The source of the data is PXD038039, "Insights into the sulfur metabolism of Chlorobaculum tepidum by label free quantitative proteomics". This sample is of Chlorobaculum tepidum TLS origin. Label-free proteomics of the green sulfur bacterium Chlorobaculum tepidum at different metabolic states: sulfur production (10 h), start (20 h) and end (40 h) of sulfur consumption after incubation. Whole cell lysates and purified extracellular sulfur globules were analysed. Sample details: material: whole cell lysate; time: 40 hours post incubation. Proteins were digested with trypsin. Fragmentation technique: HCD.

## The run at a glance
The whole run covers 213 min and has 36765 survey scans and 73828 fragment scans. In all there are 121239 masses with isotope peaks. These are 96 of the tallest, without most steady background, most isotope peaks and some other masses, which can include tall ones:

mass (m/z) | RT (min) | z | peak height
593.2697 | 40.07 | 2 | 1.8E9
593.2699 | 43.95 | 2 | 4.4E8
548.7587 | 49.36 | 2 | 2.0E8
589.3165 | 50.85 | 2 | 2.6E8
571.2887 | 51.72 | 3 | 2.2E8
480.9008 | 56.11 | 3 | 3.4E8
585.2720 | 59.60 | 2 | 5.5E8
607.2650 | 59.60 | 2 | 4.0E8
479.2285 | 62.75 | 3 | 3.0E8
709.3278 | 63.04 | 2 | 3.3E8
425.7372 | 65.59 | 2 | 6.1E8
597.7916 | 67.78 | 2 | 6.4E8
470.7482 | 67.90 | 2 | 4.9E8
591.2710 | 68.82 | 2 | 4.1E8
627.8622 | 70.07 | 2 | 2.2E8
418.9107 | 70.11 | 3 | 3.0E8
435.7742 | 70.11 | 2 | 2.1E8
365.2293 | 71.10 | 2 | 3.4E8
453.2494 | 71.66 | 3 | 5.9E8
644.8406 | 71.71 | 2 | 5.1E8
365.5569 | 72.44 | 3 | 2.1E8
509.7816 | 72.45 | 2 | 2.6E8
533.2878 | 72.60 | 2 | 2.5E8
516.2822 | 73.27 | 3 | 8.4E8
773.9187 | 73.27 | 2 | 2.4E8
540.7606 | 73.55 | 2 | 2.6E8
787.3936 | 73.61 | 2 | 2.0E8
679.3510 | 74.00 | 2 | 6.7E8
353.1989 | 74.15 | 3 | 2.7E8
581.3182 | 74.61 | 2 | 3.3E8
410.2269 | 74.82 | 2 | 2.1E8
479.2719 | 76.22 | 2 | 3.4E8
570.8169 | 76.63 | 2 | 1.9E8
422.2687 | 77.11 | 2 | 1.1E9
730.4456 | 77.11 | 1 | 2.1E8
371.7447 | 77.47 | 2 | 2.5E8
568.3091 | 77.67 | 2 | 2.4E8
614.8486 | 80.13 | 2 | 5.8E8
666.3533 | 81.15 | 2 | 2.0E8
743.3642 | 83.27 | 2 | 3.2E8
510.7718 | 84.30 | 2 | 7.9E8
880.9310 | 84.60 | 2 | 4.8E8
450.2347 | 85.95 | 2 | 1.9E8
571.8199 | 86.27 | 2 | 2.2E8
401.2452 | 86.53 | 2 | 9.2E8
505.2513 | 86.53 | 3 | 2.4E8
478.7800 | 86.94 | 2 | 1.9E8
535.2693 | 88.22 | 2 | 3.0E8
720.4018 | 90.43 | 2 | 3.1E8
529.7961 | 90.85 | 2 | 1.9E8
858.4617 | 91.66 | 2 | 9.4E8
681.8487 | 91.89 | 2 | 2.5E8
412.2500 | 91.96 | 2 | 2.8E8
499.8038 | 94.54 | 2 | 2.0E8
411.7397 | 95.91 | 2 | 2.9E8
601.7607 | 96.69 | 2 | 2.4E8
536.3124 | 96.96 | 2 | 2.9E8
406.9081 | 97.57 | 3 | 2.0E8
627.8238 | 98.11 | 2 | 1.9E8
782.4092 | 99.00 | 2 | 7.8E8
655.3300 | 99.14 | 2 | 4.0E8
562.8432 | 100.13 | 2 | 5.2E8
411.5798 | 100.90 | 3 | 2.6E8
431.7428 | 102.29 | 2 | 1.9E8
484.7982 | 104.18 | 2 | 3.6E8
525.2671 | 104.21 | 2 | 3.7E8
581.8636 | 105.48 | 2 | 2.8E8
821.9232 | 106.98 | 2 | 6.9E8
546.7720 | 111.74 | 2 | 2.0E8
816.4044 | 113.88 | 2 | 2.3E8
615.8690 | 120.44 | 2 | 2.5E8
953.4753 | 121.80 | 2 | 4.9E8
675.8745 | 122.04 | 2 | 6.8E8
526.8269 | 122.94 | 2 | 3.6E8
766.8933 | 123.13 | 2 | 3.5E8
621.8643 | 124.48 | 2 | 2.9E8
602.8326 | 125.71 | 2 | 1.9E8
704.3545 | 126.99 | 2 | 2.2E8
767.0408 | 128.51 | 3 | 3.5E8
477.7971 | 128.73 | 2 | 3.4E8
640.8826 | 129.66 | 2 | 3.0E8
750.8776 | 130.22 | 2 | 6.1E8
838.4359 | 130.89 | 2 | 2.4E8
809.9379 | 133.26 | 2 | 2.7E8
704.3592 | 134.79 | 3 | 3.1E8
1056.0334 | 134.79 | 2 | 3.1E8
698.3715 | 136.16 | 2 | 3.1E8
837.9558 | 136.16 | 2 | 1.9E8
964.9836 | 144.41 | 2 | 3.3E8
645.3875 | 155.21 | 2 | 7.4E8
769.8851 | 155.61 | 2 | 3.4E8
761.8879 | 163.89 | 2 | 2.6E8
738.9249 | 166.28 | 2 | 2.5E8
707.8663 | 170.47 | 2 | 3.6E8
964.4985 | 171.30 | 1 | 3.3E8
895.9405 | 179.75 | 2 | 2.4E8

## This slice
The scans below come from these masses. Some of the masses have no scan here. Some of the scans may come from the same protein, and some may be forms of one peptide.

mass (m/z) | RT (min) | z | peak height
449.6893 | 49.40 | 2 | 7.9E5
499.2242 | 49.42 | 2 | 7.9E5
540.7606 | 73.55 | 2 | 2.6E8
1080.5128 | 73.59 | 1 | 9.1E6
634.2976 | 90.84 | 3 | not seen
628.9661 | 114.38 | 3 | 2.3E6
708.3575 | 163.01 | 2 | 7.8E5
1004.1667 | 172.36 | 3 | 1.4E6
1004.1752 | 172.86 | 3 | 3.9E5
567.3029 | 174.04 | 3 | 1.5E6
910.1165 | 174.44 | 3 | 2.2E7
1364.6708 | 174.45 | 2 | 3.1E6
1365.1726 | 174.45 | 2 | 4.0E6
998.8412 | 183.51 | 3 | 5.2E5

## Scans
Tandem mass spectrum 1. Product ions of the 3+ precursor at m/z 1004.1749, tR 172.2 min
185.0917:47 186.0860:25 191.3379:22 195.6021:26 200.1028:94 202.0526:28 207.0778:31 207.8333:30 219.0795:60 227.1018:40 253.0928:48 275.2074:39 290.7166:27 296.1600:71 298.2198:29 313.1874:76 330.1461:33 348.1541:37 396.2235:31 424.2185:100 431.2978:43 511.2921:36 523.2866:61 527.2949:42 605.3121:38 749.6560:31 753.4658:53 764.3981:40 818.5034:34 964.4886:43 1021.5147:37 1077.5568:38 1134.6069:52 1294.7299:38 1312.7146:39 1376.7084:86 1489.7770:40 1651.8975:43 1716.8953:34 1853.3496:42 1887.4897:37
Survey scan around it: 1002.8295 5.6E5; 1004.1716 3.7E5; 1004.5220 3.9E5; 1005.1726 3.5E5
Possible sequences:
1. [Glu->pyro-Glu]-EIAQVGTISANNDPEIGELIAEAM[Oxidation]DKVGK (35%)
Source protein: Chaperonin GroEL (groEL, Q8KF02), if the peptide is right
Interpreted peaks: 424.2185 = b4; 1376.7084 = y13; 313.1874 = int IAQ; 296.1600 = b3; 523.2866 = b5; 1651.8975 = y16-CH4SO; 431.2978 = y4; 1489.7770 = y14; 764.3981 = y7; 1312.7146 = y13-CH4SO; 1077.5568 = y10; 396.2235 = a4

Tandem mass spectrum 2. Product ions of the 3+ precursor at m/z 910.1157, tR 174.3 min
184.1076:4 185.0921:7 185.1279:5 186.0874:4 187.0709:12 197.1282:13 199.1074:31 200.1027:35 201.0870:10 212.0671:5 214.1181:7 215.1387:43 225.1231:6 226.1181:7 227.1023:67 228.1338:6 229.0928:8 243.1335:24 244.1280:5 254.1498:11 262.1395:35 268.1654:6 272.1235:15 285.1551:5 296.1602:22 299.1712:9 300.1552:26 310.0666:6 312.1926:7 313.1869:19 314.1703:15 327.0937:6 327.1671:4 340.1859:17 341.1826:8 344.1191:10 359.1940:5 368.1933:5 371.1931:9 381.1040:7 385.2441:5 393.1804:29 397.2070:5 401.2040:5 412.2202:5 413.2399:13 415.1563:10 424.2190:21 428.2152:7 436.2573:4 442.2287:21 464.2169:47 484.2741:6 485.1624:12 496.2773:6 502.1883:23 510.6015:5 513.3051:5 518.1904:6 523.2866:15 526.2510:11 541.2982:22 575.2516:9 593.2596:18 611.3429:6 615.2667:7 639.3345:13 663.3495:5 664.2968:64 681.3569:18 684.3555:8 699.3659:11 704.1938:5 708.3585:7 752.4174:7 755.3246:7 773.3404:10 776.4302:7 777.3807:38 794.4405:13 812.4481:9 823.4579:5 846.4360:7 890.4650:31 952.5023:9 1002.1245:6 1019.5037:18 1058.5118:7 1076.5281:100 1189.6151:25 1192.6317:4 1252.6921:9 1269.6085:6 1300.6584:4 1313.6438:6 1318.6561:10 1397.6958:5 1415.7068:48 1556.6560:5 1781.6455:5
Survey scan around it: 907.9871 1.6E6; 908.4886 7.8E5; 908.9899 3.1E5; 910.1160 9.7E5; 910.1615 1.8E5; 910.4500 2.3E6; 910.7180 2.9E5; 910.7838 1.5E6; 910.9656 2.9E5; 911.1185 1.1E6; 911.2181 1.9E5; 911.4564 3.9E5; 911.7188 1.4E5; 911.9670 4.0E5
Possible sequences:
1. EIAQVGTISANNDPEIGELIAEAMDK (99%)
Source protein: Chaperonin GroEL (groEL, Q8KF02)
Interpreted peaks: 1076.5281 = y10; 227.1023 = int PE; 664.2968 = y6; 1415.7068 = y13; 464.2169 = y4; 215.1387 = a2; 777.3807 = y7; 200.1027 = int AQ; 262.1395 = y2; 199.1074 = int PE-CO; 890.4650 = y8; 393.1804 = y3; 300.1552 = int EIG; 1189.6151 = y11; 243.1335 = b2; 541.2982 = b5; 296.1602 = b3-H2O; 442.2287 = b4; 424.2190 = b4-H2O; 313.1869 = int IAQ; 593.2596 = y5; 681.3569 = b7-H2O; 1019.5037 = y9; 340.1859 = int PEI; 272.1235 = int AEA; 523.2866 = b5-H2O; 314.1703 = b3; 639.3345 = int PEIGEL; 794.4405 = b8-H2O; 413.2399 = int IGEL; 187.0709 = int GE; 699.3659 = b7; 526.2510 = int PEIGE; 344.1191 = int NND; 1318.6561 = y12; 201.0870 = int AE; 415.1563 = int ANND; 952.5023 = b10-H2O; 575.2516 = y5-H2O; 812.4481 = b8; 299.1712 = int AQV; 229.0928 = int NN; 1058.5118 = y10-H2O; 708.3585 = y13^2; 225.1231 = b2-H2O; 228.1338 = int QV; 1313.6438 = b13; 513.3051 = a5; 1397.6958 = y13-H2O; 285.1551 = int QVG; 185.1279 = int IA; 244.1280 = y2-H2O; 359.1940 = int GTIS; 397.2070 = int PEIG; 186.0874 = int AN

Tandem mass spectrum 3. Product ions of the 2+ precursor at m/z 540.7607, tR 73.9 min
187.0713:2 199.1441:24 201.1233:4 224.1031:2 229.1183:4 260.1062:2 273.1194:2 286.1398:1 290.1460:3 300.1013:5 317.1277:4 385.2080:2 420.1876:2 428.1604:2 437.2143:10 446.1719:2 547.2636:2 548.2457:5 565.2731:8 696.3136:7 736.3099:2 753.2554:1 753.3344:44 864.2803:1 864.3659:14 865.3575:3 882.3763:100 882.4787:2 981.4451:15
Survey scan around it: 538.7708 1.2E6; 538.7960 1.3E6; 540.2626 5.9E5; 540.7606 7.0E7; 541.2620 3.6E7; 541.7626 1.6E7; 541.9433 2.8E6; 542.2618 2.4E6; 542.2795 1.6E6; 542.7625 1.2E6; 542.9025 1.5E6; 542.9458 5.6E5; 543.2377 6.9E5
Possible sequences:
1. VVEGMQFDR (99%)
Source protein: Chaperonin GroEL (groEL, Q8KF02)
Interpreted peaks: 882.3763 = y7; 753.3344 = y6; 199.1441 = b2; 981.4451 = y8; 864.3659 = y7-H2O; 437.2143 = y3; 565.2731 = y4; 696.3136 = y5; 548.2457 = y4-NH3; 229.1183 = int VE; 317.1277 = int GMQ; 201.1233 = int VE-CO; 865.3575 = y7-NH3; 290.1460 = y2; 547.2636 = y4-H2O; 736.3099 = y6-NH3; 385.2080 = b4; 420.1876 = y3-NH3; 187.0713 = int EG; 260.1062 = int MQ; 446.1719 = int EGMQ; 273.1194 = y2-NH3; 286.1398 = int VEG

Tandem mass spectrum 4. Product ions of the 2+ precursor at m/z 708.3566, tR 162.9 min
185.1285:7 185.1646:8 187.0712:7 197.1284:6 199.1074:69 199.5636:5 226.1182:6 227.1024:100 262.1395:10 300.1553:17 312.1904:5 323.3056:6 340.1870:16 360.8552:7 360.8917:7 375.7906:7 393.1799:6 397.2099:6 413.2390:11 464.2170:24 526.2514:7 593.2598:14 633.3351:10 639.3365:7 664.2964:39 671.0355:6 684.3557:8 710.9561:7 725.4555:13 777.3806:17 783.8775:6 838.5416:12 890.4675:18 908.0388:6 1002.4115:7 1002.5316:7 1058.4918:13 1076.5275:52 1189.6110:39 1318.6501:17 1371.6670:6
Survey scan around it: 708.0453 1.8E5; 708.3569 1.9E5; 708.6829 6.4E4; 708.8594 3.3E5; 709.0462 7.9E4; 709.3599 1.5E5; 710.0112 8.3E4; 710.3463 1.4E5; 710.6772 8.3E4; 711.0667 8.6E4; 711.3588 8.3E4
Compared with scan 2, the neutral mass is about 1312.63 Da lighter. The peaks in common include scan 2's y4, y5, y6, y7, y8, y10, y11 and y12.
Possible sequences:
1. PEIGELIAEAMDK (99%)
Source protein: Chaperonin GroEL (groEL, Q8KF02)
Interpreted peaks: 227.1024 = b2; 199.1074 = a2; 1076.5275 = y10; 664.2964 = y6; 1189.6110 = y11; 464.2170 = y4; 890.4675 = y8; 300.1553 = int EIG; 1318.6501 = y12; 777.3806 = y7; 340.1870 = b3; 593.2598 = y5; 413.2390 = int IGEL; 262.1395 = y2; 526.2514 = b5; 187.0712 = int GE; 639.3365 = b6; 185.1285 = int IA; 397.2099 = b4; 393.1799 = y3; 312.1904 = a3

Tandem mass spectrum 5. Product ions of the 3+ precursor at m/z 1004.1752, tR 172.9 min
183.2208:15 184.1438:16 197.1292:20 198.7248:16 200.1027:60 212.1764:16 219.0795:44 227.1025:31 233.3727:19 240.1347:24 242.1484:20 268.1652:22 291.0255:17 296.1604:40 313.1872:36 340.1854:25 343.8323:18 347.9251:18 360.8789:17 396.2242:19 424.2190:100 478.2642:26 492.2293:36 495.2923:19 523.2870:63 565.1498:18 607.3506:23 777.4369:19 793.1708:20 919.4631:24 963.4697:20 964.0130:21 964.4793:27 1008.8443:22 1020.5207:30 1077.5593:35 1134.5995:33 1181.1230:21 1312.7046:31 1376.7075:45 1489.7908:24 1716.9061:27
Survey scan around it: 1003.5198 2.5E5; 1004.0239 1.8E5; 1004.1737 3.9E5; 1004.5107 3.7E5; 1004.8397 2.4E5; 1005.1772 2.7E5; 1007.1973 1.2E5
Possible sequences:
1. [Glu->pyro-Glu]-EIAQVGTISANNDPEIGELIAEAM[Oxidation]DKVGK (35%)
Source protein: Chaperonin GroEL (groEL, Q8KF02), if the peptide is right
Interpreted peaks: 424.2190 = b4; 523.2870 = b5; 1376.7075 = y13; 296.1604 = b3; 313.1872 = int IAQ; 1077.5593 = y10; 1312.7046 = y13-CH4SO; 964.4793 = y9; 340.1854 = int PEI; 1489.7908 = y14; 268.1652 = a3; 197.1292 = a2; 495.2923 = a5; 396.2242 = a4

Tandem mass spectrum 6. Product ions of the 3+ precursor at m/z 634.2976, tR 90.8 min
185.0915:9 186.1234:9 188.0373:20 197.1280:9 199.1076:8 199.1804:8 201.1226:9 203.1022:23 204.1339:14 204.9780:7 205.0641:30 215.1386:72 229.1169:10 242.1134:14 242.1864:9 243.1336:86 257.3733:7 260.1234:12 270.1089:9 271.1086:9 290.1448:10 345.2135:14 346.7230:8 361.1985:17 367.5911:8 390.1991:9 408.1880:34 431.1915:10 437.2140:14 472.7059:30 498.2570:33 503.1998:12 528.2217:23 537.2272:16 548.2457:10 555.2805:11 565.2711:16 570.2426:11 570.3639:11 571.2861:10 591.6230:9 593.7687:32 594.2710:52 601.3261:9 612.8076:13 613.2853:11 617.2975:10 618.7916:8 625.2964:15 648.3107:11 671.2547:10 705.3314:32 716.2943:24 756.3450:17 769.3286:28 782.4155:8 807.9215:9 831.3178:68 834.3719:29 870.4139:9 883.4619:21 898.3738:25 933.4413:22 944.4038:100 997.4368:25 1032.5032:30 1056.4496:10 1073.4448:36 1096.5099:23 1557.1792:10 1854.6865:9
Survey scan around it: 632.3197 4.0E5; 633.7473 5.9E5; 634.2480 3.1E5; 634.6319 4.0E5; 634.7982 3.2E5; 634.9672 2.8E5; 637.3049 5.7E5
Compared with scan 3, the neutral mass is about 820.36 Da heavier. Shared peaks include scan 3's y2, y3 and y4.
Possible sequences:
1. GM[Oxidation]ETELKVVEGM[Oxidation]QFDR (90%)
Source protein: Chaperonin GroEL (groEL, Q8KF02)
Interpreted peaks: 705.3314 = y6-CH4SO; 1032.5032 = y9-CH4SO; 205.0641 = b2; 834.3719 = y7-CH4SO; 769.3286 = y6; 898.3738 = y7; 997.4368 = y8; 1096.5099 = y9; 933.4413 = y8-CH4SO; 565.2711 = y4; 437.2140 = y3; 612.8076 = y10^2; 648.3107 = y5-CH4SO; 613.2853 = b6-CH4SO; 290.1448 = y2; 548.2457 = y4-NH3; 270.1089 = b3-CH4SO

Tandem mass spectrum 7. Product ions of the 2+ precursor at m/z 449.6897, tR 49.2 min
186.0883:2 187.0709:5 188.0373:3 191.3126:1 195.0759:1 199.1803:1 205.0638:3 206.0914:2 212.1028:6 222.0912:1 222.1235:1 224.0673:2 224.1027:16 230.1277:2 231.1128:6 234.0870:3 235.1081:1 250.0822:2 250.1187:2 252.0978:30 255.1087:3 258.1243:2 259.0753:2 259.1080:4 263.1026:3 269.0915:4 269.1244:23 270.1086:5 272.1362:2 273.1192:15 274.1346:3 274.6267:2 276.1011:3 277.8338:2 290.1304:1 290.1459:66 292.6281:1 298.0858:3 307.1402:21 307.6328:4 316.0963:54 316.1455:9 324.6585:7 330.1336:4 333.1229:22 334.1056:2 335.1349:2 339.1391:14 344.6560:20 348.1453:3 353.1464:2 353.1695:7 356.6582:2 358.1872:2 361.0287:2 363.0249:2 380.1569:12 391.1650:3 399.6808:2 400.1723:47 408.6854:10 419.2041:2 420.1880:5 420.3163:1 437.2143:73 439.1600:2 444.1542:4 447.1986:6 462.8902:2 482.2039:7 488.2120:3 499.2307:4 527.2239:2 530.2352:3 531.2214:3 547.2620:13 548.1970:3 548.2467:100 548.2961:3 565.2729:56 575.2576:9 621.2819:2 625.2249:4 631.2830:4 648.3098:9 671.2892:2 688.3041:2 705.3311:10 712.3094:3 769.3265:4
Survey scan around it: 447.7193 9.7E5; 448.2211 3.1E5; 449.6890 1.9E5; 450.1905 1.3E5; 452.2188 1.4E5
Compared with scan 6, this peptide measures about 1002.51 Da lighter. Recurring here: that scan's y2, y3, y4 and y6.
Possible sequences:
1. EGM[Oxidation]QFDR (99%)
Source protein: Chaperonin GroEL (groEL, Q8KF02)
Interpreted peaks: 548.2467 = y4-NH3; 437.2143 = y3; 290.1459 = y2; 565.2729 = y4; 316.0963 = b3-H2O; 333.1229 = int GM[Oxidation]Q; 273.1192 = y2-NH3; 547.2620 = y4-H2O; 705.3311 = y6-CH4SO; 648.3098 = y5-CH4SO; 324.6585 = y5-CH4SO^2; 187.0709 = b2; 420.1880 = y3-NH3; 270.1086 = b3-CH4SO; 444.1542 = b4-H2O; 769.3265 = y6; 205.0638 = int GM[Oxidation]; 348.1453 = y5-NH3^2; 276.1011 = int M[Oxidation]Q; 274.1346 = y4-H2O^2; 712.3094 = y5; 263.1026 = int FD; 356.6582 = y5^2; 272.1362 = y2-H2O; 334.1056 = b3; 274.6267 = y4-NH3^2; 419.2041 = y3-H2O; 235.1081 = int FD-CO

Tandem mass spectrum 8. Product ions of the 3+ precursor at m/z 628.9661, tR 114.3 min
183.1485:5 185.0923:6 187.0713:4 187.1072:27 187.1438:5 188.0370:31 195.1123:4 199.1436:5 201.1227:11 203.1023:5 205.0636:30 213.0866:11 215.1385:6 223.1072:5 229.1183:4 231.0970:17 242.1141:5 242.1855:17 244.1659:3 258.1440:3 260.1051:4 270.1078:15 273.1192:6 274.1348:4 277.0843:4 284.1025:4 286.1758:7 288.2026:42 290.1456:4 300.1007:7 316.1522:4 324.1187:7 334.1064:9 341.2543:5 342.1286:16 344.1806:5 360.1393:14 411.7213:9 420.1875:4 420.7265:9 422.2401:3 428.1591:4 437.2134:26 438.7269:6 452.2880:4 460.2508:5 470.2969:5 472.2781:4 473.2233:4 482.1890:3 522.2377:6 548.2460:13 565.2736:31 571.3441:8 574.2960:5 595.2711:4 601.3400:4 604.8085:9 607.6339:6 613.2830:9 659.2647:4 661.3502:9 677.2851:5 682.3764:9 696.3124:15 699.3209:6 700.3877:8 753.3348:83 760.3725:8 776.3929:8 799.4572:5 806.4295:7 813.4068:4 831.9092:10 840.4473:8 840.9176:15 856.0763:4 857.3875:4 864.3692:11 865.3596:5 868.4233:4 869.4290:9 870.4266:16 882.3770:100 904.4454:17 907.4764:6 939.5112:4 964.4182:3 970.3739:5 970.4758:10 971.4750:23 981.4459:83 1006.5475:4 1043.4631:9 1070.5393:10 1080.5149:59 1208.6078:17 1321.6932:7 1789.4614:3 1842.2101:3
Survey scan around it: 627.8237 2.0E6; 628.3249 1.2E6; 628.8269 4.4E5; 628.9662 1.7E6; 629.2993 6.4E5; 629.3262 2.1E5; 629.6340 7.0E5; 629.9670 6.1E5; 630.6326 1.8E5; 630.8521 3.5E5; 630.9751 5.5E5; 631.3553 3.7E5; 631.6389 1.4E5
Relative to scan 6, this peptide measures about 15.99 Da lighter. Shared peaks include scan 6's b2, y2, y3 and y4. Moved by the same mass, divided by the ion's charge: scan 6's y6 to 753.3348, y7 to 882.3770, y8 to 981.4459, y9 to 1080.5149, y10^2 to 604.8085.
Possible sequences:
1. GM[Oxidation]ETELKVVEGMQFDR (99%)
Source protein: Chaperonin GroEL (groEL, Q8KF02)
Interpreted peaks: 882.3770 = y7; 753.3348 = y6; 981.4459 = y8; 1080.5149 = y9; 565.2736 = y4; 205.0636 = b2; 437.2134 = y3; 904.4454 = b8; 231.0970 = int ET; 242.1855 = int LK; 1208.6078 = y10; 342.1286 = int ETE-H2O; 840.9176 = y14^2; 696.3124 = y5; 270.1078 = b3-CH4SO; 360.1393 = int ETE; 548.2460 = y4-NH3; 213.0866 = int ET-H2O; 201.1227 = int VE-CO; 864.3692 = y7-H2O; 831.9092 = y14-H2O^2; 661.3502 = y11^2; 613.2830 = b6-CH4SO; 334.1064 = b3; 604.8085 = y10^2; 840.4473 = b8-CH4SO; 776.3929 = y13^2; 1321.6932 = y11; 607.6339 = precursor-CH4SO^3; 273.1192 = y2-NH3; 344.1806 = int TEL; 203.1023 = int ET-CO; 677.2851 = b6; 470.2969 = int ELKV; 199.1436 = int VV; 341.2543 = int LKV; 229.1183 = int VE; 290.1456 = y2; 274.1348 = y4-H2O^2; 473.2233 = int ETEL; 277.0843 = int M[Oxidation]E; 939.5112 = b9-CH4SO; 420.1875 = y3-NH3; 472.2781 = int TELK; 187.0713 = int EG; 260.1051 = int MQ; 659.2647 = b6-H2O; 964.4182 = y8-NH3

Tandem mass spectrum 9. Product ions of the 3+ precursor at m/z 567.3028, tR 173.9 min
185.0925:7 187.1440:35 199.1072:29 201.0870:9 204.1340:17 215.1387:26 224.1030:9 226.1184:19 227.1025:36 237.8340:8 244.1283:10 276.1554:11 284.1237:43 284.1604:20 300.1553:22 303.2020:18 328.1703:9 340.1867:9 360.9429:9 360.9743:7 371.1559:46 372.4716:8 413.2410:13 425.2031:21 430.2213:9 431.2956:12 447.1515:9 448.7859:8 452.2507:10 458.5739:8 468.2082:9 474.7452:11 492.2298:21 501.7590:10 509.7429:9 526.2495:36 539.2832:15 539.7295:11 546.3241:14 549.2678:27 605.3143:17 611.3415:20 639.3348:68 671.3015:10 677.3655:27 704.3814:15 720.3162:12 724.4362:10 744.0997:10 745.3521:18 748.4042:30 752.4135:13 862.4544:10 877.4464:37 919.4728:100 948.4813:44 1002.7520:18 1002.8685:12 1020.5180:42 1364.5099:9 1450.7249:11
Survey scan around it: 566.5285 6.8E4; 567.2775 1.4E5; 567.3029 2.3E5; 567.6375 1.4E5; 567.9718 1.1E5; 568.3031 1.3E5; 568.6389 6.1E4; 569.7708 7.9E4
Compared with scan 4, the neutral mass is about 284.19 Da heavier. Shared peaks include that scan's b2, b3, b5 and b6. Shifted by that mass: scan 4's y2 to 546.3241 (y5 here), y3 to 677.3655 (y6 here), y4 to 748.4042 (y7 here), y5 to 877.4464 (y8 here), y6 to 948.4813 (y9 here).
Possible sequences:
1. PEIGELIAEAMDKVGK (99%)
Source protein: Chaperonin GroEL (groEL, Q8KF02)
Interpreted peaks: 639.3348 = b6; 948.4813 = y9; 877.4464 = y8; 526.2495 = b5; 227.1025 = b2; 748.4042 = y7; 199.1072 = a2; 677.3655 = y6; 300.1553 = int EIG; 611.3415 = a6; 303.2020 = y3; 204.1340 = y2; 546.3241 = y5; 413.2410 = int IGEL; 752.4135 = b7; 431.2956 = y4; 474.7452 = y9^2; 447.1515 = int EAMD; 430.2213 = y8-H2O^2; 340.1867 = b3

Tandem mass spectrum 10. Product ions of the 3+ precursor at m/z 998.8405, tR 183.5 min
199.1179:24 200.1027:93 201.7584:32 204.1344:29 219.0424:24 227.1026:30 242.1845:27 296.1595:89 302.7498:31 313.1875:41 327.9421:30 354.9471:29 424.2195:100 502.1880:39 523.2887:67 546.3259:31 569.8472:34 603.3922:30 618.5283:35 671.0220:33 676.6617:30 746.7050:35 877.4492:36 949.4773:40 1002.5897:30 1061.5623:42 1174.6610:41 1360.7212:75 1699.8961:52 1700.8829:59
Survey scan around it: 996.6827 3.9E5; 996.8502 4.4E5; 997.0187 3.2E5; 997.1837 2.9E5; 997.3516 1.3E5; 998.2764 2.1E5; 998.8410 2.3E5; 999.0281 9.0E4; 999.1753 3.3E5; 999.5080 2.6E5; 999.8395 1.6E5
Possible sequences:
1. [Glu->pyro-Glu]-EIAQVGTISANNDPEIGELIAEAMDKVGK (35%)
Source protein: Chaperonin GroEL (groEL, Q8KF02), if the peptide is right
Interpreted peaks: 424.2195 = b4; 200.1027 = int AQ; 296.1595 = b3; 1360.7212 = y13; 523.2887 = b5; 1699.8961 = y16; 1061.5623 = y10; 313.1875 = int IAQ; 1174.6610 = y11; 877.4492 = y8; 546.3259 = y5; 227.1026 = int PE; 204.1344 = y2

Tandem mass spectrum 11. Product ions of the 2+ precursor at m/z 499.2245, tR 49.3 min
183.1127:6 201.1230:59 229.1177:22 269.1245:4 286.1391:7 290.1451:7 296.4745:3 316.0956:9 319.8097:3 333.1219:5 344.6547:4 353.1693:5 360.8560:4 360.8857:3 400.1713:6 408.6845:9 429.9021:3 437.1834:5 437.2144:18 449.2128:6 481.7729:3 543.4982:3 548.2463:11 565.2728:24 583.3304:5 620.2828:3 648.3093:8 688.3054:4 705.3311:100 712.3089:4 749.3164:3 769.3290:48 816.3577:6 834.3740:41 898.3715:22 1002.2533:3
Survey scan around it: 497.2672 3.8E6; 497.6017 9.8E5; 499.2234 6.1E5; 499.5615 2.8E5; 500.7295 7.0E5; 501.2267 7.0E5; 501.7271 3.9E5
Relative to scan 7, this peptide measures about 99.07 Da heavier. The two peak together, so the shorter may have broken off the longer in the ion source. Recurring here: scan 7's y2, y3, y4, y5 and y6. Shifted by that mass: scan 7's b2 to 286.1391 (b3 here).
Possible sequences:
1. VEGM[Oxidation]QFDR (99%)
Source protein: Chaperonin GroEL (groEL, Q8KF02)
Interpreted peaks: 705.3311 = y6-CH4SO; 201.1230 = a2; 769.3290 = y6; 834.3740 = y7-CH4SO; 565.2728 = y4; 898.3715 = y7; 229.1177 = b2; 437.2144 = y3; 548.2463 = y4-NH3; 648.3093 = y5-CH4SO; 290.1451 = y2; 286.1391 = b3; 333.1219 = int GM[Oxidation]Q; 712.3089 = y5

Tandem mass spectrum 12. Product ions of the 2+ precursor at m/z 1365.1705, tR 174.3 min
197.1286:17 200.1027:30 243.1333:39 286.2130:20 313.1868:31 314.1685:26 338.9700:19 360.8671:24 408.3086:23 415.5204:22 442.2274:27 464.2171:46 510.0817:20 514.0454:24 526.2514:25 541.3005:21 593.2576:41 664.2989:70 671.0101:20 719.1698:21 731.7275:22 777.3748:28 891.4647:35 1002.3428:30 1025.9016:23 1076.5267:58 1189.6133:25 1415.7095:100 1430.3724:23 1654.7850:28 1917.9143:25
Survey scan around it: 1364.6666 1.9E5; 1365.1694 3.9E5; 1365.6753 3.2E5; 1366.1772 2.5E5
Possible sequences:
1. EIAQVGTISANNDPEIGELIAEAMDK picked at isotope +1 (85%)
Source protein: Chaperonin GroEL (groEL, Q8KF02)
Interpreted peaks: 1415.7095 = y13; 664.2989 = y6; 1076.5267 = y10; 464.2171 = y4; 593.2576 = y5; 243.1333 = b2; 313.1868 = int IAQ; 200.1027 = int AQ; 777.3748 = y7; 442.2274 = b4; 314.1685 = b3; 1189.6133 = y11; 526.2514 = int PEIGE; 541.3005 = b5

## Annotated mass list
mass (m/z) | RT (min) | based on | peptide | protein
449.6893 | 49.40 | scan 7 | EGM[Oxidation]QFDR | groEL
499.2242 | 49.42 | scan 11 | VEGM[Oxidation]QFDR | groEL
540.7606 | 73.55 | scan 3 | VVEGMQFDR | groEL
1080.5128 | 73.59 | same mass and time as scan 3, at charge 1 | VVEGMQFDR | groEL
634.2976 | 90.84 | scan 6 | GM[Oxidation]ETELKVVEGM[Oxidation]QFDR | groEL
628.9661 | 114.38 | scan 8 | GM[Oxidation]ETELKVVEGMQFDR | groEL
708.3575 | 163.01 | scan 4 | PEIGELIAEAMDK | groEL
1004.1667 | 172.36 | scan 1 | [Glu->pyro-Glu]-EIAQVGTISANNDPEIGELIAEAM[Oxidation]DKVGK (only a guess) | groEL, if the peptide is right
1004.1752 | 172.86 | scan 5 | [Glu->pyro-Glu]-EIAQVGTISANNDPEIGELIAEAM[Oxidation]DKVGK (only a guess) | groEL, if the peptide is right
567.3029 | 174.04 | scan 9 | PEIGELIAEAMDKVGK | groEL
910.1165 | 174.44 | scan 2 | EIAQVGTISANNDPEIGELIAEAMDK | groEL
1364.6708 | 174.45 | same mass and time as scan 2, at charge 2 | EIAQVGTISANNDPEIGELIAEAMDK | groEL
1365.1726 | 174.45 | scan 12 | EIAQVGTISANNDPEIGELIAEAMDK picked at isotope +1 | groEL
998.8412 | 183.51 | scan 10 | [Glu->pyro-Glu]-EIAQVGTISANNDPEIGELIAEAMDKVGK (only a guess) | groEL, if the peptide is right

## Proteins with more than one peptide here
- Scans 2, 3, 4, 6, 7, 8, 9, 11 and 12: 7 peptides of Chaperonin GroEL (groEL, Q8KF02). These scans cover residues 143-171 and 182-197 of its 545 residues. Scans 1, 5 and 10 may belong here too.